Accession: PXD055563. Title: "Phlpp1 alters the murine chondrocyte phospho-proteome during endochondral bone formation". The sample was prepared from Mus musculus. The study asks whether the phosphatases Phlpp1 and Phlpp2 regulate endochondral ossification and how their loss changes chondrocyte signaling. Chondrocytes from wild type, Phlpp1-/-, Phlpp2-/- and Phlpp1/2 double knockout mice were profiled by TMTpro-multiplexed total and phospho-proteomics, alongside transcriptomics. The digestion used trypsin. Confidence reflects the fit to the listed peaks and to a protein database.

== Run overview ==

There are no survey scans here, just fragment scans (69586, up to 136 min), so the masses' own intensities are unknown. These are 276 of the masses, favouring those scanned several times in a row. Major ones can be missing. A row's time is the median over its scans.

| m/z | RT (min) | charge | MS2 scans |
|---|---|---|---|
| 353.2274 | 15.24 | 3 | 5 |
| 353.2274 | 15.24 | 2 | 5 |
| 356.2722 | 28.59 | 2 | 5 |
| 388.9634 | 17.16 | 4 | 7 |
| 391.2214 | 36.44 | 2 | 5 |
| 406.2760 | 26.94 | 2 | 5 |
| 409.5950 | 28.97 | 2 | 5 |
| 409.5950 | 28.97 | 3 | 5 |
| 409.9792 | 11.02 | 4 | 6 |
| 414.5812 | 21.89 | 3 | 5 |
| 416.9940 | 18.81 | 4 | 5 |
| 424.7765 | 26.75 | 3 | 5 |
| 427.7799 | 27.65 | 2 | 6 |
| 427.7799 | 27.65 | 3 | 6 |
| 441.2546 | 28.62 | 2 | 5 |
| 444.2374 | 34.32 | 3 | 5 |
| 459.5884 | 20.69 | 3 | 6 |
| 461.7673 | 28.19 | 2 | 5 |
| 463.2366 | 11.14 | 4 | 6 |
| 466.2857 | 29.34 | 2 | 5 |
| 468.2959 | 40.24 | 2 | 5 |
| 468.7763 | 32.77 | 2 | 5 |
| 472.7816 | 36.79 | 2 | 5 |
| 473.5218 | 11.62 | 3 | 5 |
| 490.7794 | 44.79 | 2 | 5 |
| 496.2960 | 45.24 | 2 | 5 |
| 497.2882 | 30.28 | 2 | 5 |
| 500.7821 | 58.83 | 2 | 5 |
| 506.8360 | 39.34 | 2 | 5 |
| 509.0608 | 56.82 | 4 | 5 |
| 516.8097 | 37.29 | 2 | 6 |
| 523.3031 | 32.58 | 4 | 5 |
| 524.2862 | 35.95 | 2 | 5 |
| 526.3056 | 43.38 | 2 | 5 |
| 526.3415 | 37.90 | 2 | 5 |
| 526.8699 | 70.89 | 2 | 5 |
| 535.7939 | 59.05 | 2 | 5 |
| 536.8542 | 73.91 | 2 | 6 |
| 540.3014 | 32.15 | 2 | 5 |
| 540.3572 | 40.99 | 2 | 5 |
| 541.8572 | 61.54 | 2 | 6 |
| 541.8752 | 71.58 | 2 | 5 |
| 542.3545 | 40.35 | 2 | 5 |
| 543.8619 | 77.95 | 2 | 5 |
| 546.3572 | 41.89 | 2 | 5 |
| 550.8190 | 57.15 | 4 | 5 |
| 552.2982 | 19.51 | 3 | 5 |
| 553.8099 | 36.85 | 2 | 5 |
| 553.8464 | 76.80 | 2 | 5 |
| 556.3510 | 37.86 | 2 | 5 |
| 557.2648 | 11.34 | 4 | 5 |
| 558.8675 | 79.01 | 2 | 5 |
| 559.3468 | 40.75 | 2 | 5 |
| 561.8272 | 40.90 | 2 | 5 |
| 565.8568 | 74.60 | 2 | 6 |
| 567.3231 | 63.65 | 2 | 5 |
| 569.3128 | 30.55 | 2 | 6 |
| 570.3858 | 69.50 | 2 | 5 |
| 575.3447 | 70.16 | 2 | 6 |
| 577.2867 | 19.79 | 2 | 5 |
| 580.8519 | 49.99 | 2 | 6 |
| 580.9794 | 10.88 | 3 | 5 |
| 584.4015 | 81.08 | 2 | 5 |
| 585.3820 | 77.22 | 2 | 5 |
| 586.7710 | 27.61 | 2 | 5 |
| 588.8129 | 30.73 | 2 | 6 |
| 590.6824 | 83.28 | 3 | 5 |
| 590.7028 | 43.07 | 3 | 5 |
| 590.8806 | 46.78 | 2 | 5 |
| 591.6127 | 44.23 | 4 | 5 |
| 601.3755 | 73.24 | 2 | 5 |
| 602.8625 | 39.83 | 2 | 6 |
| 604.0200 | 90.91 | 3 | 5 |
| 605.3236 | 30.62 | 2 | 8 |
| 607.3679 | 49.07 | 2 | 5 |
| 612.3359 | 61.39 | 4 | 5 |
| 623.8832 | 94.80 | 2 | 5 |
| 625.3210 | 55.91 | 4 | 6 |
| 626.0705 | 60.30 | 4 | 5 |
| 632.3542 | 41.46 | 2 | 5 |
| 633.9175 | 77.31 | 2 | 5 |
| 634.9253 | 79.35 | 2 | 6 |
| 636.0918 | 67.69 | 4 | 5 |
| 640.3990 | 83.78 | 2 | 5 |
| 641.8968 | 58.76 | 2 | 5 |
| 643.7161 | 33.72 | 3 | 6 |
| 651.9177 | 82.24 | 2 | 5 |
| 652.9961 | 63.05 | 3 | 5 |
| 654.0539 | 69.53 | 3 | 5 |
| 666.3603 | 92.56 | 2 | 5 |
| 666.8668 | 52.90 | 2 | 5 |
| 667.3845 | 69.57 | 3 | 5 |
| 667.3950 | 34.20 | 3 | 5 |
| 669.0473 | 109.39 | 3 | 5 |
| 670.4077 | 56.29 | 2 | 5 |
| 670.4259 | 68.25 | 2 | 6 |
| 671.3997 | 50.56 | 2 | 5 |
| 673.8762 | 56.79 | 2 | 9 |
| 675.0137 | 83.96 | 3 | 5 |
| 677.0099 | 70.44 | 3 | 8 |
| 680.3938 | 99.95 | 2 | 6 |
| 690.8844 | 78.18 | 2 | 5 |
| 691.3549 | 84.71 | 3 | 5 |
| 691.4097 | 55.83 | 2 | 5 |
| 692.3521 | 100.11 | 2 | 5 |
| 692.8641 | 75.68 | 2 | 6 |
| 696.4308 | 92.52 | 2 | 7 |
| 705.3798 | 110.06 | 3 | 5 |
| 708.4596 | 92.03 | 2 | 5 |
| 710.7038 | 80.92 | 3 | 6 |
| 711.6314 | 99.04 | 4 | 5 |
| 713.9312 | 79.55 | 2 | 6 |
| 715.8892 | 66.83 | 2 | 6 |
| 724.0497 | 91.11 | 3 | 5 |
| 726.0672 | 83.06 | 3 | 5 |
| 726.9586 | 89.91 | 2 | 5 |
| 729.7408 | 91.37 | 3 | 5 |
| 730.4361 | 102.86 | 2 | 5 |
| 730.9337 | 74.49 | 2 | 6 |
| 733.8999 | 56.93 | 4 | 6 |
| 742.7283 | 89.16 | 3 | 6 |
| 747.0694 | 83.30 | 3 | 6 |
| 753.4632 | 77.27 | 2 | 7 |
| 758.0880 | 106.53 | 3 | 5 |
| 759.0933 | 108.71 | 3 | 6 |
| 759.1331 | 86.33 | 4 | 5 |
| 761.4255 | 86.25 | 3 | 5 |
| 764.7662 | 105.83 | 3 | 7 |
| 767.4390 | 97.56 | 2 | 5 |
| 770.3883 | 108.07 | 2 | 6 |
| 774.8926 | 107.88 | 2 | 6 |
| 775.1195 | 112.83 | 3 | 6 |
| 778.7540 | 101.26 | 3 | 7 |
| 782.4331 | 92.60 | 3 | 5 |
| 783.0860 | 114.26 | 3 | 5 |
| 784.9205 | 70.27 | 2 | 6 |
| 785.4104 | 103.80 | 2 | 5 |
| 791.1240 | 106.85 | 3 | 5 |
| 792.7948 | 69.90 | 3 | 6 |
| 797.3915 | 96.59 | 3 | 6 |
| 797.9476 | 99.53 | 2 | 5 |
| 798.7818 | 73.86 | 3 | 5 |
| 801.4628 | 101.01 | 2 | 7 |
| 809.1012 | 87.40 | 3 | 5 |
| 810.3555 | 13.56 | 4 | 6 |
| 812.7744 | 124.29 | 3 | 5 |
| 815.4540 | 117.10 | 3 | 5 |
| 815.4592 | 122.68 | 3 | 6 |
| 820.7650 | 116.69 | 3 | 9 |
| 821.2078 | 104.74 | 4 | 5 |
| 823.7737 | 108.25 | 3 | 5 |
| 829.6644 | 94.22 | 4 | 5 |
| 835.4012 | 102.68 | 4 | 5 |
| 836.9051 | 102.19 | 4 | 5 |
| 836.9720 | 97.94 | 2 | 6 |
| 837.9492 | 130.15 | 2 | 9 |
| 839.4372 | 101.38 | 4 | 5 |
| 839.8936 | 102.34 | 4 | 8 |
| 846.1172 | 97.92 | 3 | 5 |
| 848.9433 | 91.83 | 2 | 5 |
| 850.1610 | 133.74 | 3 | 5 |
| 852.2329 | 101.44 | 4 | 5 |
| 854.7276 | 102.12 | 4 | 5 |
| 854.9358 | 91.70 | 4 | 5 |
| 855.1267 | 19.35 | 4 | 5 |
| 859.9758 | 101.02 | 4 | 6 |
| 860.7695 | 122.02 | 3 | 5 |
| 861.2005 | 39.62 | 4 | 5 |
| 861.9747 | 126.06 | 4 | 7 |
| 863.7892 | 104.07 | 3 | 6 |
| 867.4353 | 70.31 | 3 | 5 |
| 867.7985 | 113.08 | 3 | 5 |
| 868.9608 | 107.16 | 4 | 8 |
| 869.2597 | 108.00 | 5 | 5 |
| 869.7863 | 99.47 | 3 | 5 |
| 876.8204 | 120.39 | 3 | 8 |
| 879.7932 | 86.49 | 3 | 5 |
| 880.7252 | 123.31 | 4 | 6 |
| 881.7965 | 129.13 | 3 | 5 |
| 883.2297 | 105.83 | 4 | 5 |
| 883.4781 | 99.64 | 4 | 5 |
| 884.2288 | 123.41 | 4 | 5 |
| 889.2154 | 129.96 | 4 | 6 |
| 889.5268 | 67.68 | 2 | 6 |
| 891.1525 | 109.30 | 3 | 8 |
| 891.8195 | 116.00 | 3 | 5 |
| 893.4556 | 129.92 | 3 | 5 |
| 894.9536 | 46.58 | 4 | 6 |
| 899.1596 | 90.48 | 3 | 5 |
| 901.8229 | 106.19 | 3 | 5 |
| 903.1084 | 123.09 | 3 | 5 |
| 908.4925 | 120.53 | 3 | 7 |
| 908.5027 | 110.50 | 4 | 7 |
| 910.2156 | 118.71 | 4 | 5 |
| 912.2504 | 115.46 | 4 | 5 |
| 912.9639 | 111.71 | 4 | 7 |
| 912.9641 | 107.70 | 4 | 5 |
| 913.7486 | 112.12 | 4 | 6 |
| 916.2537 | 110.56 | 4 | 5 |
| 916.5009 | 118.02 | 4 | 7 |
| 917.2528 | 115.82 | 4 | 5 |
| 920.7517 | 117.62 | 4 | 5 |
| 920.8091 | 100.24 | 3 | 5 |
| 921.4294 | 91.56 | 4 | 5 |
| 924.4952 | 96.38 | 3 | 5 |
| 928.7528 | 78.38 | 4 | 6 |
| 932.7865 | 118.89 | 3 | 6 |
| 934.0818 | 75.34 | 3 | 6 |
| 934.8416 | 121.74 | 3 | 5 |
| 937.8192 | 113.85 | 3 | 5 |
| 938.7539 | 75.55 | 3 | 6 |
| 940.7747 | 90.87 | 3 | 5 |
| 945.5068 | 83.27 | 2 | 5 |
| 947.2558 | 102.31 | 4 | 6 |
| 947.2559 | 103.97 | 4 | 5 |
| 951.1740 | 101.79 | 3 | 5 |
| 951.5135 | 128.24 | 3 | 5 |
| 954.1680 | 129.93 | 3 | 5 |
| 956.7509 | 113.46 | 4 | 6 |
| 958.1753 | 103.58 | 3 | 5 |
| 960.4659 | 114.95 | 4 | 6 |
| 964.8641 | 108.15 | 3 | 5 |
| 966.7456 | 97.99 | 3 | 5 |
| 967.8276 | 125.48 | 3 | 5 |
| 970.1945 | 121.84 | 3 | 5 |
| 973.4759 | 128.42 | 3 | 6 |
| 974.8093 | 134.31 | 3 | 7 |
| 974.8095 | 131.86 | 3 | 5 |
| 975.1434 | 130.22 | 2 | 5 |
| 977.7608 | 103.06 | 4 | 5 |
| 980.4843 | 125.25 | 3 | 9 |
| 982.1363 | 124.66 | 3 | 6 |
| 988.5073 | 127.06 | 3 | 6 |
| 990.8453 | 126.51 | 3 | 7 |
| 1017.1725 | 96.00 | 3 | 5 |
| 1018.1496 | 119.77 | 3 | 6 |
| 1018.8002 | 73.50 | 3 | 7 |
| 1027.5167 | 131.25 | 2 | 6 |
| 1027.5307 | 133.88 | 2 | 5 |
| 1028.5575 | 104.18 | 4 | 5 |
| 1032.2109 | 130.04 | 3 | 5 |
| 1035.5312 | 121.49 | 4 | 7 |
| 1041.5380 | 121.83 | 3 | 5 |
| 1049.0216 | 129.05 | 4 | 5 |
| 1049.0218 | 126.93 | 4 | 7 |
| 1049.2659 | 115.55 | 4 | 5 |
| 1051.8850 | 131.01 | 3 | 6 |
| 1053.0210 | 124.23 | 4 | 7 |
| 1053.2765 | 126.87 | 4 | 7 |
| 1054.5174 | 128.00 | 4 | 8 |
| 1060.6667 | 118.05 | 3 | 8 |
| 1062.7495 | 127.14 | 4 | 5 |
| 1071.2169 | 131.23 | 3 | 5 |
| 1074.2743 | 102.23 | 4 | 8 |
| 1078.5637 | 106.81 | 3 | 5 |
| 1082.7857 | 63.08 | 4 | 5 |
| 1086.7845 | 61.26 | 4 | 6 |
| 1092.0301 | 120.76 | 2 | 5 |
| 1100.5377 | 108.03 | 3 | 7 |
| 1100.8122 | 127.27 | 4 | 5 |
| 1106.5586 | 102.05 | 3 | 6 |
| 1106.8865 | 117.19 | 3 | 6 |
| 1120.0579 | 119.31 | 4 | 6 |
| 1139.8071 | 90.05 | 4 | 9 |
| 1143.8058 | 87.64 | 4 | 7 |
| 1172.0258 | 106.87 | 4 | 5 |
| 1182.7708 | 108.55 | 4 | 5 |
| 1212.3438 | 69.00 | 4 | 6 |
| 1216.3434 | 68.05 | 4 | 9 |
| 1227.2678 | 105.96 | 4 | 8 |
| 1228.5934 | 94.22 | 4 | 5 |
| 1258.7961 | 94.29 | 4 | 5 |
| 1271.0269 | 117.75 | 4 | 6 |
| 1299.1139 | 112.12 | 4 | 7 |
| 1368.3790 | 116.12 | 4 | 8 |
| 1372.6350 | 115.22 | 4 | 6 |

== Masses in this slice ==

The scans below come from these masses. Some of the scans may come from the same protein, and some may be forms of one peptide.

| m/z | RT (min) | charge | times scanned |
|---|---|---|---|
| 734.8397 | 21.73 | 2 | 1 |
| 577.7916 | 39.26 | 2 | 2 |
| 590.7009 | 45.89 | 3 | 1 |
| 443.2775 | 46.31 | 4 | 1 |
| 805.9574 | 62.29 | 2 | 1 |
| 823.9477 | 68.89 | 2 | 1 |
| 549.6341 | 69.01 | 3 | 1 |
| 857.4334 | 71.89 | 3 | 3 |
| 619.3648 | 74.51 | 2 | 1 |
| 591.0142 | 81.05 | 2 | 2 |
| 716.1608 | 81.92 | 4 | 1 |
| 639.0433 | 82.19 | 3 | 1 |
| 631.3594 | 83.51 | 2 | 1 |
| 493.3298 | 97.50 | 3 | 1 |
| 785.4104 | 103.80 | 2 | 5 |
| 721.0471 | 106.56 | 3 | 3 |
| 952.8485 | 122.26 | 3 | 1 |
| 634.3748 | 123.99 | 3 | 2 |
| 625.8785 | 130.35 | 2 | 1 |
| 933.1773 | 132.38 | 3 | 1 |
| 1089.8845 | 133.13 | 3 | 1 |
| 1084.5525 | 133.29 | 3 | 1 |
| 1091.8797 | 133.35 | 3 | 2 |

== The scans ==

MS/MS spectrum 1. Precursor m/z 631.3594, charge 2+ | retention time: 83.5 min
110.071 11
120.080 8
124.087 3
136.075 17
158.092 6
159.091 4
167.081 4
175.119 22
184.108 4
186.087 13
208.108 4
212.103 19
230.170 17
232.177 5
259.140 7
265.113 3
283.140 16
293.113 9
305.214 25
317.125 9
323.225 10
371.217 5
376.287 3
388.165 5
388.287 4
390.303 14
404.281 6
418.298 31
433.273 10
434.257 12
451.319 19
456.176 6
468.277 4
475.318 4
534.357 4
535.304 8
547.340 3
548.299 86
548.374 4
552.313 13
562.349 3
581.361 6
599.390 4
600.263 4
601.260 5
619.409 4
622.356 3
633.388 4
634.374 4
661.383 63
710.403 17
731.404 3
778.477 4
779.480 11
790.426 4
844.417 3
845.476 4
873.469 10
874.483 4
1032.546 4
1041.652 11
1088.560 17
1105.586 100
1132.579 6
Ranking:
1. [TMTpro]-LYEYITR, probability 0.99
What each peak is: y1 175.119; y4 552.313; y6 844.417; b1 418.298; b2 581.361; b3 710.403; b4 873.469; y1-NH3 158.092; y2-NH3 259.140; a1 390.303; a4 845.476; precursor-H2O^2 622.356; Imm-Y 136.075; cleaved tag 305.214

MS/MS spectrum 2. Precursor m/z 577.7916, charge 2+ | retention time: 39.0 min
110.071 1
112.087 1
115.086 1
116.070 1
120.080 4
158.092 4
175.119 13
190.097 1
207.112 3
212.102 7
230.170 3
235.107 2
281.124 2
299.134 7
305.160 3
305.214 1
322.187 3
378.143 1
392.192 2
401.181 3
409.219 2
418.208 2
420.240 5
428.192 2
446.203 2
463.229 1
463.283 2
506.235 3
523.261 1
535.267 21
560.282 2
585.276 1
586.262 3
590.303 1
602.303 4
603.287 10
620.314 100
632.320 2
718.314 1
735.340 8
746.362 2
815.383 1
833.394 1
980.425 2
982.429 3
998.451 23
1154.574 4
Ranking:
1. [TMTpro]-DDPNSFR, probability 0.99
What each peak is: y1 175.119; y2 322.187; y3 409.219; y4 523.261; y5 620.314; y6 735.340; b1 420.240; b2 535.267; b3 632.320; b4 746.362; b5 833.394; y1-NH3 158.092; y2-NH3 305.160; y3-NH3 392.192; y4-NH3 506.235; y5-H2O 602.303; y5-NH3 603.287; y6-NH3 718.314; b5-H2O 815.383; precursor 1154.574; int(SF-CO) 207.112; int(PN) 212.102; int(SF) 235.107; int(PNS-H2O) 281.124; int(PNS) 299.134; int(PNSF) 446.203; Imm-R-NH3 112.087; Imm-F 120.080; cleaved tag 305.214

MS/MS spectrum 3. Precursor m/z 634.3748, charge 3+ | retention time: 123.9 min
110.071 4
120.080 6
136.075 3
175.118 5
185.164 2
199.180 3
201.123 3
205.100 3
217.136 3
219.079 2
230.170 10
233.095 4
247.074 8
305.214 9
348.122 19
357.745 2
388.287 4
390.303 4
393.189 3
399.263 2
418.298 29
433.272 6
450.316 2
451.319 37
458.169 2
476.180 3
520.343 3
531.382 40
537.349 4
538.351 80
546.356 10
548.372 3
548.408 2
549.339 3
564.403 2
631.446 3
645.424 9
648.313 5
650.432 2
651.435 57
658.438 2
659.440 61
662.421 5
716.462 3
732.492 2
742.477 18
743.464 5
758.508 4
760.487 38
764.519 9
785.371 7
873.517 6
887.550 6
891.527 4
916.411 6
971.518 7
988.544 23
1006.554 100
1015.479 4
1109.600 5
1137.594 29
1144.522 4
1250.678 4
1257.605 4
Ranking:
1. [TMTpro]-LLQTMDMIISK[TMTpro], probability 0.99
What each peak is: y1 451.319; y2 538.351; y3 651.435; y4 764.519; b1 418.298; b2 531.382; b3 659.440; b4 760.487; b5 891.527; b6 1006.554; b7 1137.594; b8 1250.678; y2-H2O 520.343; b4-H2O 742.477; b4-NH3 743.464; b5-H2O 873.517; b6-H2O 988.544; a1 390.303; a3 631.446; a4 732.492; a7 1109.600; int(IS) 201.123; int(TM-CO) 205.100; int(MD-CO) 219.079; int(TM) 233.095; int(MD) 247.074; int(TMD) 348.122; int(QTMD) 476.180; cleaved tag 305.214
Another precursor seems to contribute: [TMTpro]-QLVLEVMHNLMDR/3 at m/z 634.68, with y1 175.118; b2 546.356; b3 645.424; y5 648.313; b4 758.508; y6 785.371; b5 887.550; y7 916.411; y8 1015.479; y9 1144.522; y10 1257.605

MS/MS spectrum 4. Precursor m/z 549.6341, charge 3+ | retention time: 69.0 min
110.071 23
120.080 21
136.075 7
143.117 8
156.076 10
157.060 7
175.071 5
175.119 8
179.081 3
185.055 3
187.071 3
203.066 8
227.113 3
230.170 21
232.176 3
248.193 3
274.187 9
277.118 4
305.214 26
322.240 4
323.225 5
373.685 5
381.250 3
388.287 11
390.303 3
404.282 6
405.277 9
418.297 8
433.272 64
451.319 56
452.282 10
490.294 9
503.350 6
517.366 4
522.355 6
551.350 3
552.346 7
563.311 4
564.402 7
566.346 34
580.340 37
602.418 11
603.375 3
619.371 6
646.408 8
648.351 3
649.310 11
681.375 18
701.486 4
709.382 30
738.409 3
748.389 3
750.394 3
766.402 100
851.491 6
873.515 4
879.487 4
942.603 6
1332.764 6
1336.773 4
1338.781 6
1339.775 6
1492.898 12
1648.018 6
Ranking:
1. [TMTpro]-QFEGLSDDK[TMTpro], probability 0.99
What each peak is: y1 451.319; y2 566.346; y3 681.375; b1 433.272; b2 580.340; b3 709.382; b4 766.402; b5 879.487; y4-H2O 750.394; b2-NH3 563.311; b4-H2O 748.389; a1 405.277; a2 552.346; a4 738.409; a5 851.491; int(SD-CO) 175.071; int(SD-H2O) 185.055; int(EG) 187.071; int(SD) 203.066; int(FE) 277.118; Imm-F 120.080; cleaved tag 305.214

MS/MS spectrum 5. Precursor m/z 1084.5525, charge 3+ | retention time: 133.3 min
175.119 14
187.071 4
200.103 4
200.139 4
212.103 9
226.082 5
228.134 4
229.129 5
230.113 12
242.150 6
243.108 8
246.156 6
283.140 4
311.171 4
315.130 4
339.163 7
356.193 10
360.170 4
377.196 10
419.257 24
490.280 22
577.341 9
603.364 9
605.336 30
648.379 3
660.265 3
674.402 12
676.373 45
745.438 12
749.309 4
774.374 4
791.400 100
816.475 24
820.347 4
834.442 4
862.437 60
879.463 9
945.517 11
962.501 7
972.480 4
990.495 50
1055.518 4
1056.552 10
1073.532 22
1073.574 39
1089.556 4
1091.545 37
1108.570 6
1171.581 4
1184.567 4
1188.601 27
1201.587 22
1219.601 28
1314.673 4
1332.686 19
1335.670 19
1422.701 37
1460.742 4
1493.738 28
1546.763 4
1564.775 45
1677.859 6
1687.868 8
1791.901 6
Ranking:
1. [TMTpro]-NWADAQTQIQNIAASFDQEAAAILMAR, probability 0.99
What each peak is: y1 175.119; y2 246.156; y3 377.196; y4 490.280; y5 603.364; y6 674.402; y7 745.438; y8 816.475; y9 945.517; y10 1073.574; y11 1188.601; y12 1335.670; y13 1422.701; y14 1493.738; y15 1564.775; y16 1677.859; y17 1791.901; b1 419.257; b2 605.336; b3 676.373; b4 791.400; b5 862.437; b6 990.495; b7 1091.545; b8 1219.601; b9 1332.686; b10 1460.742; b12 1687.868; y2-NH3 229.129; y3-NH3 360.170; y10-NH3 1056.552; y11-NH3 1171.581; y15-H2O 1546.763; b4-NH3 774.374; b6-H2O 972.480; b7-H2O 1073.532; b8-H2O 1201.587; b9-H2O 1314.673; a2 577.341; a3 648.379; a5 834.442; a6 962.501; int(AD) 187.071; int(AQ) 200.103; int(NI-CO) 200.139; int(QT-H2O) 212.103; int(NI) 228.134; int(QT) 230.113; int(QI) 242.150; int(QN) 243.108; int(DAQ) 315.130; int(IQN) 356.193

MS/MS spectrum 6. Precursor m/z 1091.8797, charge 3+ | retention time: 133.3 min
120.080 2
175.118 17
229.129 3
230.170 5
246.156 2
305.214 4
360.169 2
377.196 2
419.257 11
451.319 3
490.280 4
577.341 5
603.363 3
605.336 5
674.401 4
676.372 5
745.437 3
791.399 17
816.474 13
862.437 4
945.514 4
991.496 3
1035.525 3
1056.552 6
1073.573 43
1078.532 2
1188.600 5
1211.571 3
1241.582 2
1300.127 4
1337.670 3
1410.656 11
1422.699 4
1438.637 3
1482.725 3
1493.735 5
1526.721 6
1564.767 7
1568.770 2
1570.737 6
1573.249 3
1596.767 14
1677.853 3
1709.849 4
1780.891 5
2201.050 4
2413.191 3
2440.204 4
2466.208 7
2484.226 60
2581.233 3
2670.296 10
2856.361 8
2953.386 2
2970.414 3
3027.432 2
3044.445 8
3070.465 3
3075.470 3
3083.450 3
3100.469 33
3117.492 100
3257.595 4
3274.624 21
Ranking: none found

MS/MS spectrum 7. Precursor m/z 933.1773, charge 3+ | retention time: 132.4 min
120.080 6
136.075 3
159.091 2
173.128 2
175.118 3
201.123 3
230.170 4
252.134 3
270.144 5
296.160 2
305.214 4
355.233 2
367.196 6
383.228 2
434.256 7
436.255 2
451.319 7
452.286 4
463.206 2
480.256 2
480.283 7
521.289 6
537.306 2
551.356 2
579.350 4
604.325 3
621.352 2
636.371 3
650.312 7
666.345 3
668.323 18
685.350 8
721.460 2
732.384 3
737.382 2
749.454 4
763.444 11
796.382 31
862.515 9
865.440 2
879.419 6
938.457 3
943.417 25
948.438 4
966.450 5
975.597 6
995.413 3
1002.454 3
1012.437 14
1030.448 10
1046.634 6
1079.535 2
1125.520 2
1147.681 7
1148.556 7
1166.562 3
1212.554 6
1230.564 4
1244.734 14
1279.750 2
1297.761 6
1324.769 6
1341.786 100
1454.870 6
Ranking:
1. [TMTpro]-ESM[Oxidation]QM[Oxidation]SLSLLPPTALVGLITFGR, probability 0.99
What each peak is: y1 175.118; y4 480.256; y7 763.444; y8 862.515; y9 975.597; y10 1046.634; y11 1147.681; y12 1244.734; y13 1341.786; y14 1454.870; b1 434.256; b2 521.289; b3 668.323; b4 796.382; b5 943.417; b6 1030.448; b8 1230.564; y13-NH3 1324.769; b3-CH4SO 604.325; b3-H2O 650.312; b4-CH4SO 732.384; b5-CH4SO 879.419; b6-CH4SO 966.450; b6-H2O 1012.437; b7-CH4SO 1079.535; b7-H2O 1125.520; b8-CH4SO 1166.562; b8-H2O 1212.554; a6 1002.454; int(SL-CO) 173.128; int(SL) 201.123; int(PTA-H2O) 252.134; int(PTA) 270.144; int(PPT) 296.160; int(PPTA) 367.196; int(PTAL) 383.228; int(PPTAL) 480.283; int(PPTALV) 579.350; Imm-F 120.080; cleaved tag 305.214

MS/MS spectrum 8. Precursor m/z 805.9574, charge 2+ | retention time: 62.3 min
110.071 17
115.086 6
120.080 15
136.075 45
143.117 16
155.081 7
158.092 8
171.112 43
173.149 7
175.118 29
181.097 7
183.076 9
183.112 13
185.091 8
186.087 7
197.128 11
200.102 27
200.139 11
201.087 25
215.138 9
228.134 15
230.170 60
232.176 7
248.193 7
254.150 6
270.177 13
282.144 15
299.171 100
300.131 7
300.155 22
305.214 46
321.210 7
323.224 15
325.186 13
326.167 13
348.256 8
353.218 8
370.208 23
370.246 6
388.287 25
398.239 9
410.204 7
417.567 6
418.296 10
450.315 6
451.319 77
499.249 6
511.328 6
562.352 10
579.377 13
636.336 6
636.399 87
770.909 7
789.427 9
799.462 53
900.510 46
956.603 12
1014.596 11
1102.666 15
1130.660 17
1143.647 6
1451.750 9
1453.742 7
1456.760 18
Ranking:
1. VAQVAEITYGQK[TMTpro], probability 0.99
What each peak is: y1 451.319; y2 579.377; y3 636.399; y4 799.462; y5 900.510; b2 171.112; b3 299.171; b4 398.239; y2-NH3 562.352; b3-NH3 282.144; a2 143.117; a4 370.246; int(GQ-CO) 158.092; int(AE-H2O) 183.076; int(GQ) 186.087; int(IT-H2O) 197.128; int(AQ) 200.102; int(QV-CO) 200.139; int(AE) 201.087; int(IT) 215.138; int(QV) 228.134; int(VAE) 300.155; int(AQVA) 370.208; Imm-Y 136.075; cleaved tag 305.214

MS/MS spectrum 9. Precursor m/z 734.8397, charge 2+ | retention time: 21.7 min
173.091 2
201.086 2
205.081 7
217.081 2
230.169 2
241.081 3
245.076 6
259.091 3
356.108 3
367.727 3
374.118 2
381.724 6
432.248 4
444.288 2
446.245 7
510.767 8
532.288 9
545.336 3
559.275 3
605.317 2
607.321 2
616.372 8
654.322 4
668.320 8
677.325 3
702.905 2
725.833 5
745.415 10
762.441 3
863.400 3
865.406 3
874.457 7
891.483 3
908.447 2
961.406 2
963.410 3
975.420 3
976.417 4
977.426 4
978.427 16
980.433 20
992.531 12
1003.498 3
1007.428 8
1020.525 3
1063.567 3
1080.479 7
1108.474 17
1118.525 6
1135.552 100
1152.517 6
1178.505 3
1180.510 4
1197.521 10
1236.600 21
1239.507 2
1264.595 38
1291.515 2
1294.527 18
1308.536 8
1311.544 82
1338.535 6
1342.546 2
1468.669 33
Ranking:
1. [TMTpro]-RTAEEEDEAD, probability 0.99
What each peak is: y2 205.081; b4 762.441; b5 891.483; b5^2 446.245; b6 1020.525; b6^2 510.767; b7 1135.552; b8 1264.595; b9^2 668.320; b2-NH3 545.336; b3-NH3 616.372; b4-NH3 745.415; b5-NH3 874.457; b6-NH3 1003.498; b7-NH3 1118.525; b7-H2O^2 559.275; a6 992.531; a8 1236.600; precursor-H2O^2 725.833; precursor 1468.669; int(EED-H2O) 356.108; int(EED) 374.118

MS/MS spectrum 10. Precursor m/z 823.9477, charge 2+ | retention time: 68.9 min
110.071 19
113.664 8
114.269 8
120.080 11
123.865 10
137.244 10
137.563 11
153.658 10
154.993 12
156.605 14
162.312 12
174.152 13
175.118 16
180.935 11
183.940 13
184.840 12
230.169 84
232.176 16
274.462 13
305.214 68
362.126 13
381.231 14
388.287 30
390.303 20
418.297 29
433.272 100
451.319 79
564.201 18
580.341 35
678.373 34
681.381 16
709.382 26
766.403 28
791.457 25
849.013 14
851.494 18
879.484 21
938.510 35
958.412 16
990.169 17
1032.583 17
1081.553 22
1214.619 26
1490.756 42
The same neutral mass as scan 4, at another charge and at about the same time. Recurring here: scan 4's b1, b2, b3, b4, b5 and y1.
Ranking:
1. [TMTpro]-QFEGLSDDK[TMTpro], probability 0.99
What each peak is: y1 451.319; y6 938.510; y8 1214.619; b1 433.272; b2 580.341; b3 709.382; b4 766.403; b5 879.484; b7 1081.553; a5 851.494; Imm-F 120.080; cleaved tag 305.214

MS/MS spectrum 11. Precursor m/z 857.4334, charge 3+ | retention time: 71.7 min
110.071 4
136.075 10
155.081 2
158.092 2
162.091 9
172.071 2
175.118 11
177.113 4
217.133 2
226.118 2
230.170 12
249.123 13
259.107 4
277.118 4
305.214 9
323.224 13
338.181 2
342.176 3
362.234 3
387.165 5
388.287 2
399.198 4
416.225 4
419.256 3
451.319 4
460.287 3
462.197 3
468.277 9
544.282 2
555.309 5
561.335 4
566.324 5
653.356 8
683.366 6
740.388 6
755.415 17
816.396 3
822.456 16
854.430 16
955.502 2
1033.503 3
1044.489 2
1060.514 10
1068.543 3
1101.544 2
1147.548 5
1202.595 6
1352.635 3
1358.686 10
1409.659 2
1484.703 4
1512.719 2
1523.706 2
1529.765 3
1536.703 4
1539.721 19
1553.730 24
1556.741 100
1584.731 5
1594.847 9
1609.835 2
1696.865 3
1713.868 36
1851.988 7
Ranking: no confident match
Some peaks fit a peptide that may have been co-isolated: [TMTpro]-GGFSPFGNTQGPSR/2 at m/z 856.94, with y1 175.118; y4 416.225; b2 419.256; y5 544.282; b3 566.324; b4 653.356; y8 816.396; y10 1060.514; b8 1068.543; y11 1147.548

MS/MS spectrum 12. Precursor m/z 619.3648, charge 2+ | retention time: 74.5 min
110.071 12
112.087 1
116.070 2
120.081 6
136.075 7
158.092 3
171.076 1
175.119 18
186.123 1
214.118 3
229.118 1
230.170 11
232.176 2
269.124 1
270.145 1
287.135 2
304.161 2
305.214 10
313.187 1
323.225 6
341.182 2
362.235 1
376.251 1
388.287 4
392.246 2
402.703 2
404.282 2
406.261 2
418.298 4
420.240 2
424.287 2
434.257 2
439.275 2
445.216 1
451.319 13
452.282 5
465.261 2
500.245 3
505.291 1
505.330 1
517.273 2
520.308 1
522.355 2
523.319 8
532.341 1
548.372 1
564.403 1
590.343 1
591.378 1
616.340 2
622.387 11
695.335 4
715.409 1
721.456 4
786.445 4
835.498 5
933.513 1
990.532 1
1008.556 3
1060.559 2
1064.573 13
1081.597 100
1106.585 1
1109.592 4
Ranking:
1. [TMTpro]-FAVVNVER, probability 0.99
What each peak is: y1 175.119; y2 304.161; y4 517.273; y5 616.340; y6 715.409; y7 786.445; b1 452.282; b2 523.319; b3 622.387; b4 721.456; b5 835.498; y1-NH3 158.092; y2-NH3 287.135; y4-NH3 500.245; a1 424.287; int(VVN) 313.187; Imm-R-NH3 112.087; Imm-F 120.081; cleaved tag 305.214

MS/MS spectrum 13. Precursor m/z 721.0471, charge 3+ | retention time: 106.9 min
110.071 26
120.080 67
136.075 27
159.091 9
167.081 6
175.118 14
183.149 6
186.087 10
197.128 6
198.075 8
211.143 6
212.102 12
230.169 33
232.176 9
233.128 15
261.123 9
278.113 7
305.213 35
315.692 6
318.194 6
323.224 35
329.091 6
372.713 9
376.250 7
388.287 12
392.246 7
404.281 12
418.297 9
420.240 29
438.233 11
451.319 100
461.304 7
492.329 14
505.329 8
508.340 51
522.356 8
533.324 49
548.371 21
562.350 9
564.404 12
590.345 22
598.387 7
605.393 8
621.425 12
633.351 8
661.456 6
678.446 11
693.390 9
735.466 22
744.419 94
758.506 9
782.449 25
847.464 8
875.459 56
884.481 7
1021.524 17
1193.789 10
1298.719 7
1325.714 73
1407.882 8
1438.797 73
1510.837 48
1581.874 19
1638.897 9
Ranking:
1. [TMTpro]-DIPNMFMDSAGGLGK[TMTpro], probability 0.99
What each peak is: y1 451.319; y2 508.340; y3 621.425; y4 678.446; y5 735.466; b1 420.240; b2 533.324; b4 744.419; b5 875.459; a1 392.246; a2 505.329; a5 847.464; int(AGG) 186.087; Imm-F 120.080; cleaved tag 305.213

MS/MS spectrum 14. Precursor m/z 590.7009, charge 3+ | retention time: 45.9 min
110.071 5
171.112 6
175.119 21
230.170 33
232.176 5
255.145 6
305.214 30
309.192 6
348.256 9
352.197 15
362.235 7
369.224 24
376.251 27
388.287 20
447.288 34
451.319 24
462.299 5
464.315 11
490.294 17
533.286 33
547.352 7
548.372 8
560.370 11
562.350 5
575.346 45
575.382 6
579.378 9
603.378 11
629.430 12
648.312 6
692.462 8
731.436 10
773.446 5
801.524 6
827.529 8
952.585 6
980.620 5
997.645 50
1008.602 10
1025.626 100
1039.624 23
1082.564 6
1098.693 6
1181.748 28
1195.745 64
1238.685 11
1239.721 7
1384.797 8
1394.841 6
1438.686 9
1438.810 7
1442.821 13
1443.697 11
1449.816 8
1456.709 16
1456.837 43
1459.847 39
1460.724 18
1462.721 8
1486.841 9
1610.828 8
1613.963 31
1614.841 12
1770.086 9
Ranking:
1. [TMTpro]-AAQPTPVK[TMTpro]PPR, probability 0.99
What each peak is: y1 175.119; y3 369.224; y4 801.524; y6 997.645; y7 1098.693; y8 1195.745; y10 1394.841; b1 376.251; b2 447.288; b3 575.346; b5 773.446; y2-NH3 255.145; y3-NH3 352.197; y6-NH3 980.620; a1 348.256; a3 547.352; precursor 1770.086; int(PVK[TMTpro]) 629.430; int(PTPVK[TMTpro]) 827.529; cleaved tag 305.214

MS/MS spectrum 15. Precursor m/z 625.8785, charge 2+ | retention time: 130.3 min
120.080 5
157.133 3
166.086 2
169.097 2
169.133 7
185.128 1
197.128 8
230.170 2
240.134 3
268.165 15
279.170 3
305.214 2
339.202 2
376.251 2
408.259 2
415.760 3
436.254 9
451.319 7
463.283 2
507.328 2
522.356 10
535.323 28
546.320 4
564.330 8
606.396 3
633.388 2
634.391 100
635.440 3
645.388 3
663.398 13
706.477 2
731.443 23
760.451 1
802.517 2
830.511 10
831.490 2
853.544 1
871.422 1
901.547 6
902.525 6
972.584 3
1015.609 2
Ranking:
1. [TMTpro]-MVVPVAALF, probability 0.99
What each peak is: y1 166.086; y2 279.170; b1 436.254; b2 535.323; b3 634.391; b4 731.443; b5 830.511; b6 901.547; b7 972.584; a1 408.259; a2 507.328; a3 606.396; a5 802.517; int(AL-CO) 157.133; int(VP-CO) 169.133; int(AL) 185.128; int(VP) 197.128; int(PVA) 268.165; int(PVAA) 339.202; Imm-F 120.080; cleaved tag 305.214

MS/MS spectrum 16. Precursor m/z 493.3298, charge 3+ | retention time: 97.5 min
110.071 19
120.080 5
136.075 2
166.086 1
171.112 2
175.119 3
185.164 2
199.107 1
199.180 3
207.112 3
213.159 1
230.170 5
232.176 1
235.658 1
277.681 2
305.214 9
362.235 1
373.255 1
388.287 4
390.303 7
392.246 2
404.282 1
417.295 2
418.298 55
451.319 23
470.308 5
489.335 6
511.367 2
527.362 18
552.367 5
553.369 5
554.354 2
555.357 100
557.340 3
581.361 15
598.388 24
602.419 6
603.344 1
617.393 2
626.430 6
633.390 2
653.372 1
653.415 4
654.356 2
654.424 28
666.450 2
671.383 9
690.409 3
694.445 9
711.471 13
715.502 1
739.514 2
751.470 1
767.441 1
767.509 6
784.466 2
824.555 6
Ranking:
1. [TMTpro]-LHVLLFK[TMTpro], probability 0.99
What each peak is: y1 451.319; y2 598.388; y3 711.471; y4 824.555; b1 418.298; b2 555.357; b3 654.424; b4 767.509; y2-NH3 581.361; y3-NH3 694.445; a1 390.303; a2 527.362; a3 626.430; a4 739.514; int(VL-CO) 185.164; int(VL) 213.159; Imm-H 110.071; Imm-F 120.080; cleaved tag 305.214
Another precursor seems to contribute: [TMTpro]-LYLINSPVVR/3 at m/z 493.31, with y1 175.119; y3 373.255; y4 470.308; y5 557.340; y6 671.383; y7 784.466

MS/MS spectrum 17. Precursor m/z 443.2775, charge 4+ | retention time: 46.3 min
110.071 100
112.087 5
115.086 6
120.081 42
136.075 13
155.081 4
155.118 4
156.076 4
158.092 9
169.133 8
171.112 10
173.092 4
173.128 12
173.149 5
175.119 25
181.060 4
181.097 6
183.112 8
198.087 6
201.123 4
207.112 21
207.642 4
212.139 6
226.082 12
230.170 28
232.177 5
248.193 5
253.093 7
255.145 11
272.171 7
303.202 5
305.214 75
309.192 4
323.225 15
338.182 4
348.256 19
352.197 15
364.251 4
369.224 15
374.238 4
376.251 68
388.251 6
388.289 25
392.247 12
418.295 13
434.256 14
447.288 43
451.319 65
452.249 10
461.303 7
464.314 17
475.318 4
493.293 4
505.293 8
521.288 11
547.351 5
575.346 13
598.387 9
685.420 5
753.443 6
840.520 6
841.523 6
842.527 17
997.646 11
The same neutral mass as scan 14, in a different charge state and at about the same time. Shared peaks include that scan's b1, b2, b3, y1, y3 and y6.
Ranking:
1. [TMTpro]-AAQPTPVK[TMTpro]PPR, probability 0.99
What each peak is: y1 175.119; y2 272.171; y3 369.224; y6 997.646; b1 376.251; b2 447.288; b3 575.346; y1-NH3 158.092; y2-NH3 255.145; y3-NH3 352.197; a1 348.256; a3 547.351; Imm-R-NH3 112.087; cleaved tag 305.214

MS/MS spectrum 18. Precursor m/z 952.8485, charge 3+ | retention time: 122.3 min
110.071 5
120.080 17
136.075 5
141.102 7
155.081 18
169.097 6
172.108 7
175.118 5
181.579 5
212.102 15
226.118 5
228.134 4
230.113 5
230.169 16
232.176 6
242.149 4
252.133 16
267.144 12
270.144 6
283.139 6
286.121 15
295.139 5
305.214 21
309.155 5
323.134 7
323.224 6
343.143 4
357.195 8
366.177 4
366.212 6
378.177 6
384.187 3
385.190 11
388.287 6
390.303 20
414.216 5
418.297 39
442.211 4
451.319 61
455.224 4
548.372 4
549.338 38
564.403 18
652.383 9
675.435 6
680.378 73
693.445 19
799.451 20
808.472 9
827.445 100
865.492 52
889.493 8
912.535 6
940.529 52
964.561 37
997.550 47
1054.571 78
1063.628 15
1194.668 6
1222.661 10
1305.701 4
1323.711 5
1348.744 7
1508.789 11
Ranking:
1. [TMTpro]-IMMFIGGPATQGPGMVVGDELK[TMTpro], probability 0.99
What each peak is: y1 451.319; y2 564.403; y3 693.445; y4 808.472; y5 865.492; y6 964.561; y7 1063.628; y8 1194.668; y10 1348.744; b1 418.297; b2 549.338; b3 680.378; b4 827.445; b5 940.529; b6 997.550; b7 1054.571; b9 1222.661; b10 1323.711; b12 1508.789; y3-H2O 675.435; b10-H2O 1305.701; a1 390.303; a3 652.383; a4 799.451; a5 912.535; int(PA-CO) 141.102; int(GP) 155.081; int(PA) 169.097; int(GGP) 212.102; int(GPA) 226.118; int(IGG) 228.134; int(TQ) 230.113; int(PAT-H2O) 252.133; int(PAT) 270.144; int(QGP) 283.139; int(PGM) 286.121; int(GPGM) 343.143; int(TQGP) 384.187; int(PGMV) 385.190; int(PATQG) 455.224; Imm-F 120.080; cleaved tag 305.214

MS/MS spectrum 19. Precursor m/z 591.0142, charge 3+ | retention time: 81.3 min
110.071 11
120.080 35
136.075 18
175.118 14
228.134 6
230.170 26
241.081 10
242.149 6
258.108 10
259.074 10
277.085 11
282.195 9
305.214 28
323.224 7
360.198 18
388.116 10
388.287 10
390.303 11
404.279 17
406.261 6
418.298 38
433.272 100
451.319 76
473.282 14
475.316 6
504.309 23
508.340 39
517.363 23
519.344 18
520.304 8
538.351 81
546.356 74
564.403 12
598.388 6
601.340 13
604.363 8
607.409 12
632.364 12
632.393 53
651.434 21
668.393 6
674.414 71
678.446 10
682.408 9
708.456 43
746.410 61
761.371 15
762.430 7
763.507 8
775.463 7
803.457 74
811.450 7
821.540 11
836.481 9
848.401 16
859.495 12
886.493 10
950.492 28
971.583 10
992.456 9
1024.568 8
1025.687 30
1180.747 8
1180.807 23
Ranking:
1. [TMTpro]-QLQEM[Oxidation]LGLSK[TMTpro], probability 0.99
What each peak is: y1 451.319; y2 538.351; y3 651.434; y4 708.456; y5 821.540; b1 433.272; b2 546.356; b3 674.414; b4 803.457; b5 950.492; b5-CH4SO 886.493; a4 775.463; int(LQ) 242.149; int(QE) 258.108; int(EM[Oxidation]-H2O) 259.074; int(EM[Oxidation]) 277.085; cleaved tag 305.214

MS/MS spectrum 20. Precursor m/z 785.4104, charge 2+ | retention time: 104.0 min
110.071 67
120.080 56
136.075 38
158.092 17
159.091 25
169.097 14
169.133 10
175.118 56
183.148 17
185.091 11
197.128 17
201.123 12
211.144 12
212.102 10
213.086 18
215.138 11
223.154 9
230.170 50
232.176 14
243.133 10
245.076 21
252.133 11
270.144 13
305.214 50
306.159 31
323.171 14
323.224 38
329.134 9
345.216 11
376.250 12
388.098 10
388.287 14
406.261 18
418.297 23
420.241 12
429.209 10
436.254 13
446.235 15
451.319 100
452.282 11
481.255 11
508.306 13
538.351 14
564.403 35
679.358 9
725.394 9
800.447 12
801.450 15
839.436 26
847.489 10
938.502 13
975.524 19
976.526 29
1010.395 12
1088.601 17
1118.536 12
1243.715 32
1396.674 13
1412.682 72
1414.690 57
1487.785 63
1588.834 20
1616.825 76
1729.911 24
Ranking:
1. [TMTpro]-FSWNVWPSSR, probability 0.99
What each peak is: y1 175.118; y4 446.235; y9 1118.536; b1 452.282; b3 725.394; b4 839.436; b5 938.502; y1-NH3 158.092; y4-NH3 429.209; Imm-F 120.080; Imm-W 159.091; cleaved tag 305.214

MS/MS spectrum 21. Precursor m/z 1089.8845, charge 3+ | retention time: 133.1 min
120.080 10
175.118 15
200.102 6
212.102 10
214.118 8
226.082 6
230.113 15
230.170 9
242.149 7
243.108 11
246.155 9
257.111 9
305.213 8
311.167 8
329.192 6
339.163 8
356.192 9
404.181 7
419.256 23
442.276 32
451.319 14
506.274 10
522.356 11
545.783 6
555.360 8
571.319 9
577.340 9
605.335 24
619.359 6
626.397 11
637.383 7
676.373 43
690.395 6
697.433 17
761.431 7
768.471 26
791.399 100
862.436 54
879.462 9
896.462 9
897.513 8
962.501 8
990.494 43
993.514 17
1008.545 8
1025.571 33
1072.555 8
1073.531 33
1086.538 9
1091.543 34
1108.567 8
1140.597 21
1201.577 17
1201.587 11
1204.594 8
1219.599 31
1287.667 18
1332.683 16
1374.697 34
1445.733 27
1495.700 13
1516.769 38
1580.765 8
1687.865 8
Relative to scan 5, the neutral mass is about 16.00 Da heavier. The peaks in common include that scan's b5, b6, b7, b8, b9, b12, y1 and y2. Moved by the same mass: that scan's y4 to 506.274, y5 to 619.359, y6 to 690.395, y7 to 761.431, y11 to 1204.594.
Ranking:
1. [TMTpro]-NWADAQTQIQNIAASFDQEAAAILM[Oxidation]AR, probability 0.99
What each peak is: y1 175.118; y2 246.155; y4 506.274; y5 619.359; y6 690.395; y7 761.431; y11 1204.594; y15 1580.765; b1 419.256; b2 605.335; b3 676.373; b4 791.399; b5 862.436; b6 990.494; b7 1091.543; b8 1219.599; b9 1332.683; b12 1687.865; y3-CH4SO 329.192; y4-CH4SO 442.276; y5-CH4SO 555.360; y6-CH4SO 626.397; y7-CH4SO 697.433; y8-CH4SO 768.471; y9-CH4SO 897.513; y10-CH4SO 1025.571; y11-CH4SO 1140.597; y12-CH4SO 1287.667; y13-CH4SO 1374.697; y14-CH4SO 1445.733; y15-CH4SO 1516.769; b7-H2O 1073.531; b8-H2O 1201.587; a2 577.340; a6 962.501; int(AQ) 200.102; int(QT-H2O) 212.102; int(AAA) 214.118; int(QT) 230.113; int(QI) 242.149; int(QN) 243.108; int(IQN) 356.192; Imm-F 120.080; cleaved tag 305.213

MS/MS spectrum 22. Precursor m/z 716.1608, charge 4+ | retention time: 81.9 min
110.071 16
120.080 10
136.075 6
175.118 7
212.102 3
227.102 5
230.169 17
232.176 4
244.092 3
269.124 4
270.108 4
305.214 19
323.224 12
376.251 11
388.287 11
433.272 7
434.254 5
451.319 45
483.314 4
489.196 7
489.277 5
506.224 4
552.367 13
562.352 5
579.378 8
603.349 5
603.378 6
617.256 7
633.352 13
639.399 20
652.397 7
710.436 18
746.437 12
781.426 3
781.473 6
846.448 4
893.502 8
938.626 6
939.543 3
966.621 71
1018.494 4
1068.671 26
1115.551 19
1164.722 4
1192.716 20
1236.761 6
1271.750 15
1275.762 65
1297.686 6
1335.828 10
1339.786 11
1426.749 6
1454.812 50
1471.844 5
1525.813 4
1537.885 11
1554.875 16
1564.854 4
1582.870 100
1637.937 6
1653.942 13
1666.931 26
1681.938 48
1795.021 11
Ranking:
1. [TMTpro]-QTK[TMTpro]PEFDQVLQGTAASTK[TMTpro], probability 0.99
What each peak is: y1 451.319; y2 552.367; y3 639.399; y4 710.436; y5 781.473; y7 939.543; b1 433.272; b3 966.621; b5 1192.716; b6 1339.786; b7 1454.812; b8 1582.870; b9 1681.938; b10 1795.021; b8-H2O 1564.854; a3 938.626; a5 1164.722; a8 1554.875; a9 1653.942; int(PE) 227.102; int(DQ) 244.092; int(PEFD) 489.196; int(PEFDQ) 617.256; Imm-F 120.080; cleaved tag 305.214
Another precursor seems to contribute: [TMTpro]-EAQLFHPGDLQDLSNR/3 at m/z 715.37, with y1 175.118; y4 489.277; b3 633.352; b4 746.437; b5 893.502

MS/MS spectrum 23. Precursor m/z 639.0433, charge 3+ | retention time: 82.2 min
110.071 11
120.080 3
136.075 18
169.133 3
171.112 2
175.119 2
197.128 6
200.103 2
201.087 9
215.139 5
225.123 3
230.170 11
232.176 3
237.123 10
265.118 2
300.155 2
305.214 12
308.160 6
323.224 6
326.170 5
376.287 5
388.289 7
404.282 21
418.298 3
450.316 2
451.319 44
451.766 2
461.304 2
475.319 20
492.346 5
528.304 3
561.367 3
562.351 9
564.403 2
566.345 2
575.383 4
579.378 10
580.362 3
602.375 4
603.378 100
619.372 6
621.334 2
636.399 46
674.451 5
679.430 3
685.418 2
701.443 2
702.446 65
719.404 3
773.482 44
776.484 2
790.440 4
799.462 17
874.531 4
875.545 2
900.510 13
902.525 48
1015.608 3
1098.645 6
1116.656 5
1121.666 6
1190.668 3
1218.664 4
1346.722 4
Compared with scan 8, this peptide measures about 304.21 Da heavier. The peaks in common include that scan's y1, y2, y3, y4 and y5. Shifted by that mass: scan 8's b2 to 475.319, b3 to 603.378, b4 to 702.446.
Ranking:
1. [TMTpro]-VAQVAEITYGQK[TMTpro], probability 0.99
What each peak is: y1 451.319; y2 579.378; y3 636.399; y4 799.462; y5 900.510; b1 404.282; b2 475.319; b3 603.378; b4 702.446; b5 773.482; b6 902.525; b7 1015.608; b8 1116.656; y2-H2O 561.367; y2-NH3 562.351; y3-NH3 619.372; b4-NH3 685.418; b8-H2O 1098.645; a1 376.287; a3 575.383; a4 674.451; a6 874.531; int(VA) 171.112; int(IT-H2O) 197.128; int(AQ) 200.103; int(AE) 201.087; int(IT) 215.139; int(TY-CO) 237.123; int(TY) 265.118; int(VAE) 300.155; Imm-Y 136.075; cleaved tag 305.214

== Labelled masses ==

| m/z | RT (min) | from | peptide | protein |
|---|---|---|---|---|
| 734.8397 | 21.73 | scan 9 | [TMTpro]-RTAEEEDEAD | Ptms |
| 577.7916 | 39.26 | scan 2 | [TMTpro]-DDPNSFR | Sec23a |
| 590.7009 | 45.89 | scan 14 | [TMTpro]-AAQPTPVK[TMTpro]PPR | Cavin3 |
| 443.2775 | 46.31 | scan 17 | [TMTpro]-AAQPTPVK[TMTpro]PPR | Cavin3 |
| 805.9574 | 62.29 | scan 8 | VAQVAEITYGQK[TMTpro] | Erlin2 |
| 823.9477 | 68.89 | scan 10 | [TMTpro]-QFEGLSDDK[TMTpro] | Erlin2 |
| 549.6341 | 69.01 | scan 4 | [TMTpro]-QFEGLSDDK[TMTpro] | Erlin2 |
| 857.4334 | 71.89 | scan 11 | no label | - |
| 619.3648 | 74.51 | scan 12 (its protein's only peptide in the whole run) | [TMTpro]-FAVVNVER | Dnttip2 (rests on one peptide) |
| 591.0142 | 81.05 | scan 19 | [TMTpro]-QLQEM[Oxidation]LGLSK[TMTpro] | Sec23a |
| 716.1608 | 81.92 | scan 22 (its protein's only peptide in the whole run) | [TMTpro]-QTK[TMTpro]PEFDQVLQGTAASTK[TMTpro] | Exoc7 (rests on one peptide) |
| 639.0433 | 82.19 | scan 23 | [TMTpro]-VAQVAEITYGQK[TMTpro] | Erlin2 |
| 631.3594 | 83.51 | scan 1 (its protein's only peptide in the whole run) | [TMTpro]-LYEYITR | Top3b (rests on one peptide) |
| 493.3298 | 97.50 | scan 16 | [TMTpro]-LHVLLFK[TMTpro] | Cavin3 |
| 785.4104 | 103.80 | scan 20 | [TMTpro]-FSWNVWPSSR | Sec23a (or a close relative) |
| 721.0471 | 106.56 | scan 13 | [TMTpro]-DIPNMFMDSAGGLGK[TMTpro] | Erlin2 |
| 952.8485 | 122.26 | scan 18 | [TMTpro]-IMMFIGGPATQGPGMVVGDELK[TMTpro] | Sec23a |
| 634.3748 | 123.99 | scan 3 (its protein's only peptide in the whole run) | [TMTpro]-LLQTMDMIISK[TMTpro] | Gpr89 (rests on one peptide) |
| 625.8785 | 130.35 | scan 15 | [TMTpro]-MVVPVAALF | Sec23a |
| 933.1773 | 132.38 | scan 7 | [TMTpro]-ESM[Oxidation]QM[Oxidation]SLSLLPPTALVGLITFGR | Sec23a |
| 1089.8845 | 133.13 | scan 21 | [TMTpro]-NWADAQTQIQNIAASFDQEAAAILM[Oxidation]AR | Sec23a |
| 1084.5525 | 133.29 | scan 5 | [TMTpro]-NWADAQTQIQNIAASFDQEAAAILMAR | Sec23a |
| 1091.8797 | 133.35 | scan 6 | no label | - |

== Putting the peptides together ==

- Scans 2, 5, 7, 15, 18, 19, 20 and 21: 7 peptides of Protein transport protein Sec23A (Sec23a, Q01405). These scans cover residues 19-28, 34-42, 149-171, 199-208, 286-307, 502-528 and 563-569 of its 765 residues. 1 of the peptides could also come from a close relative.
- Scans 4, 8, 10, 13 and 23: 3 peptides of Erlin-2 (Erlin2, Q8BFZ9). These scans cover residues 221-232 and 300-323 of its 340 residues.
- Scans 14, 16 and 17: 2 peptides of Caveolae-associated protein 3 (Cavin3, Q91VJ2). These scans cover residues 122-128 and 198-208 of its 260 residues.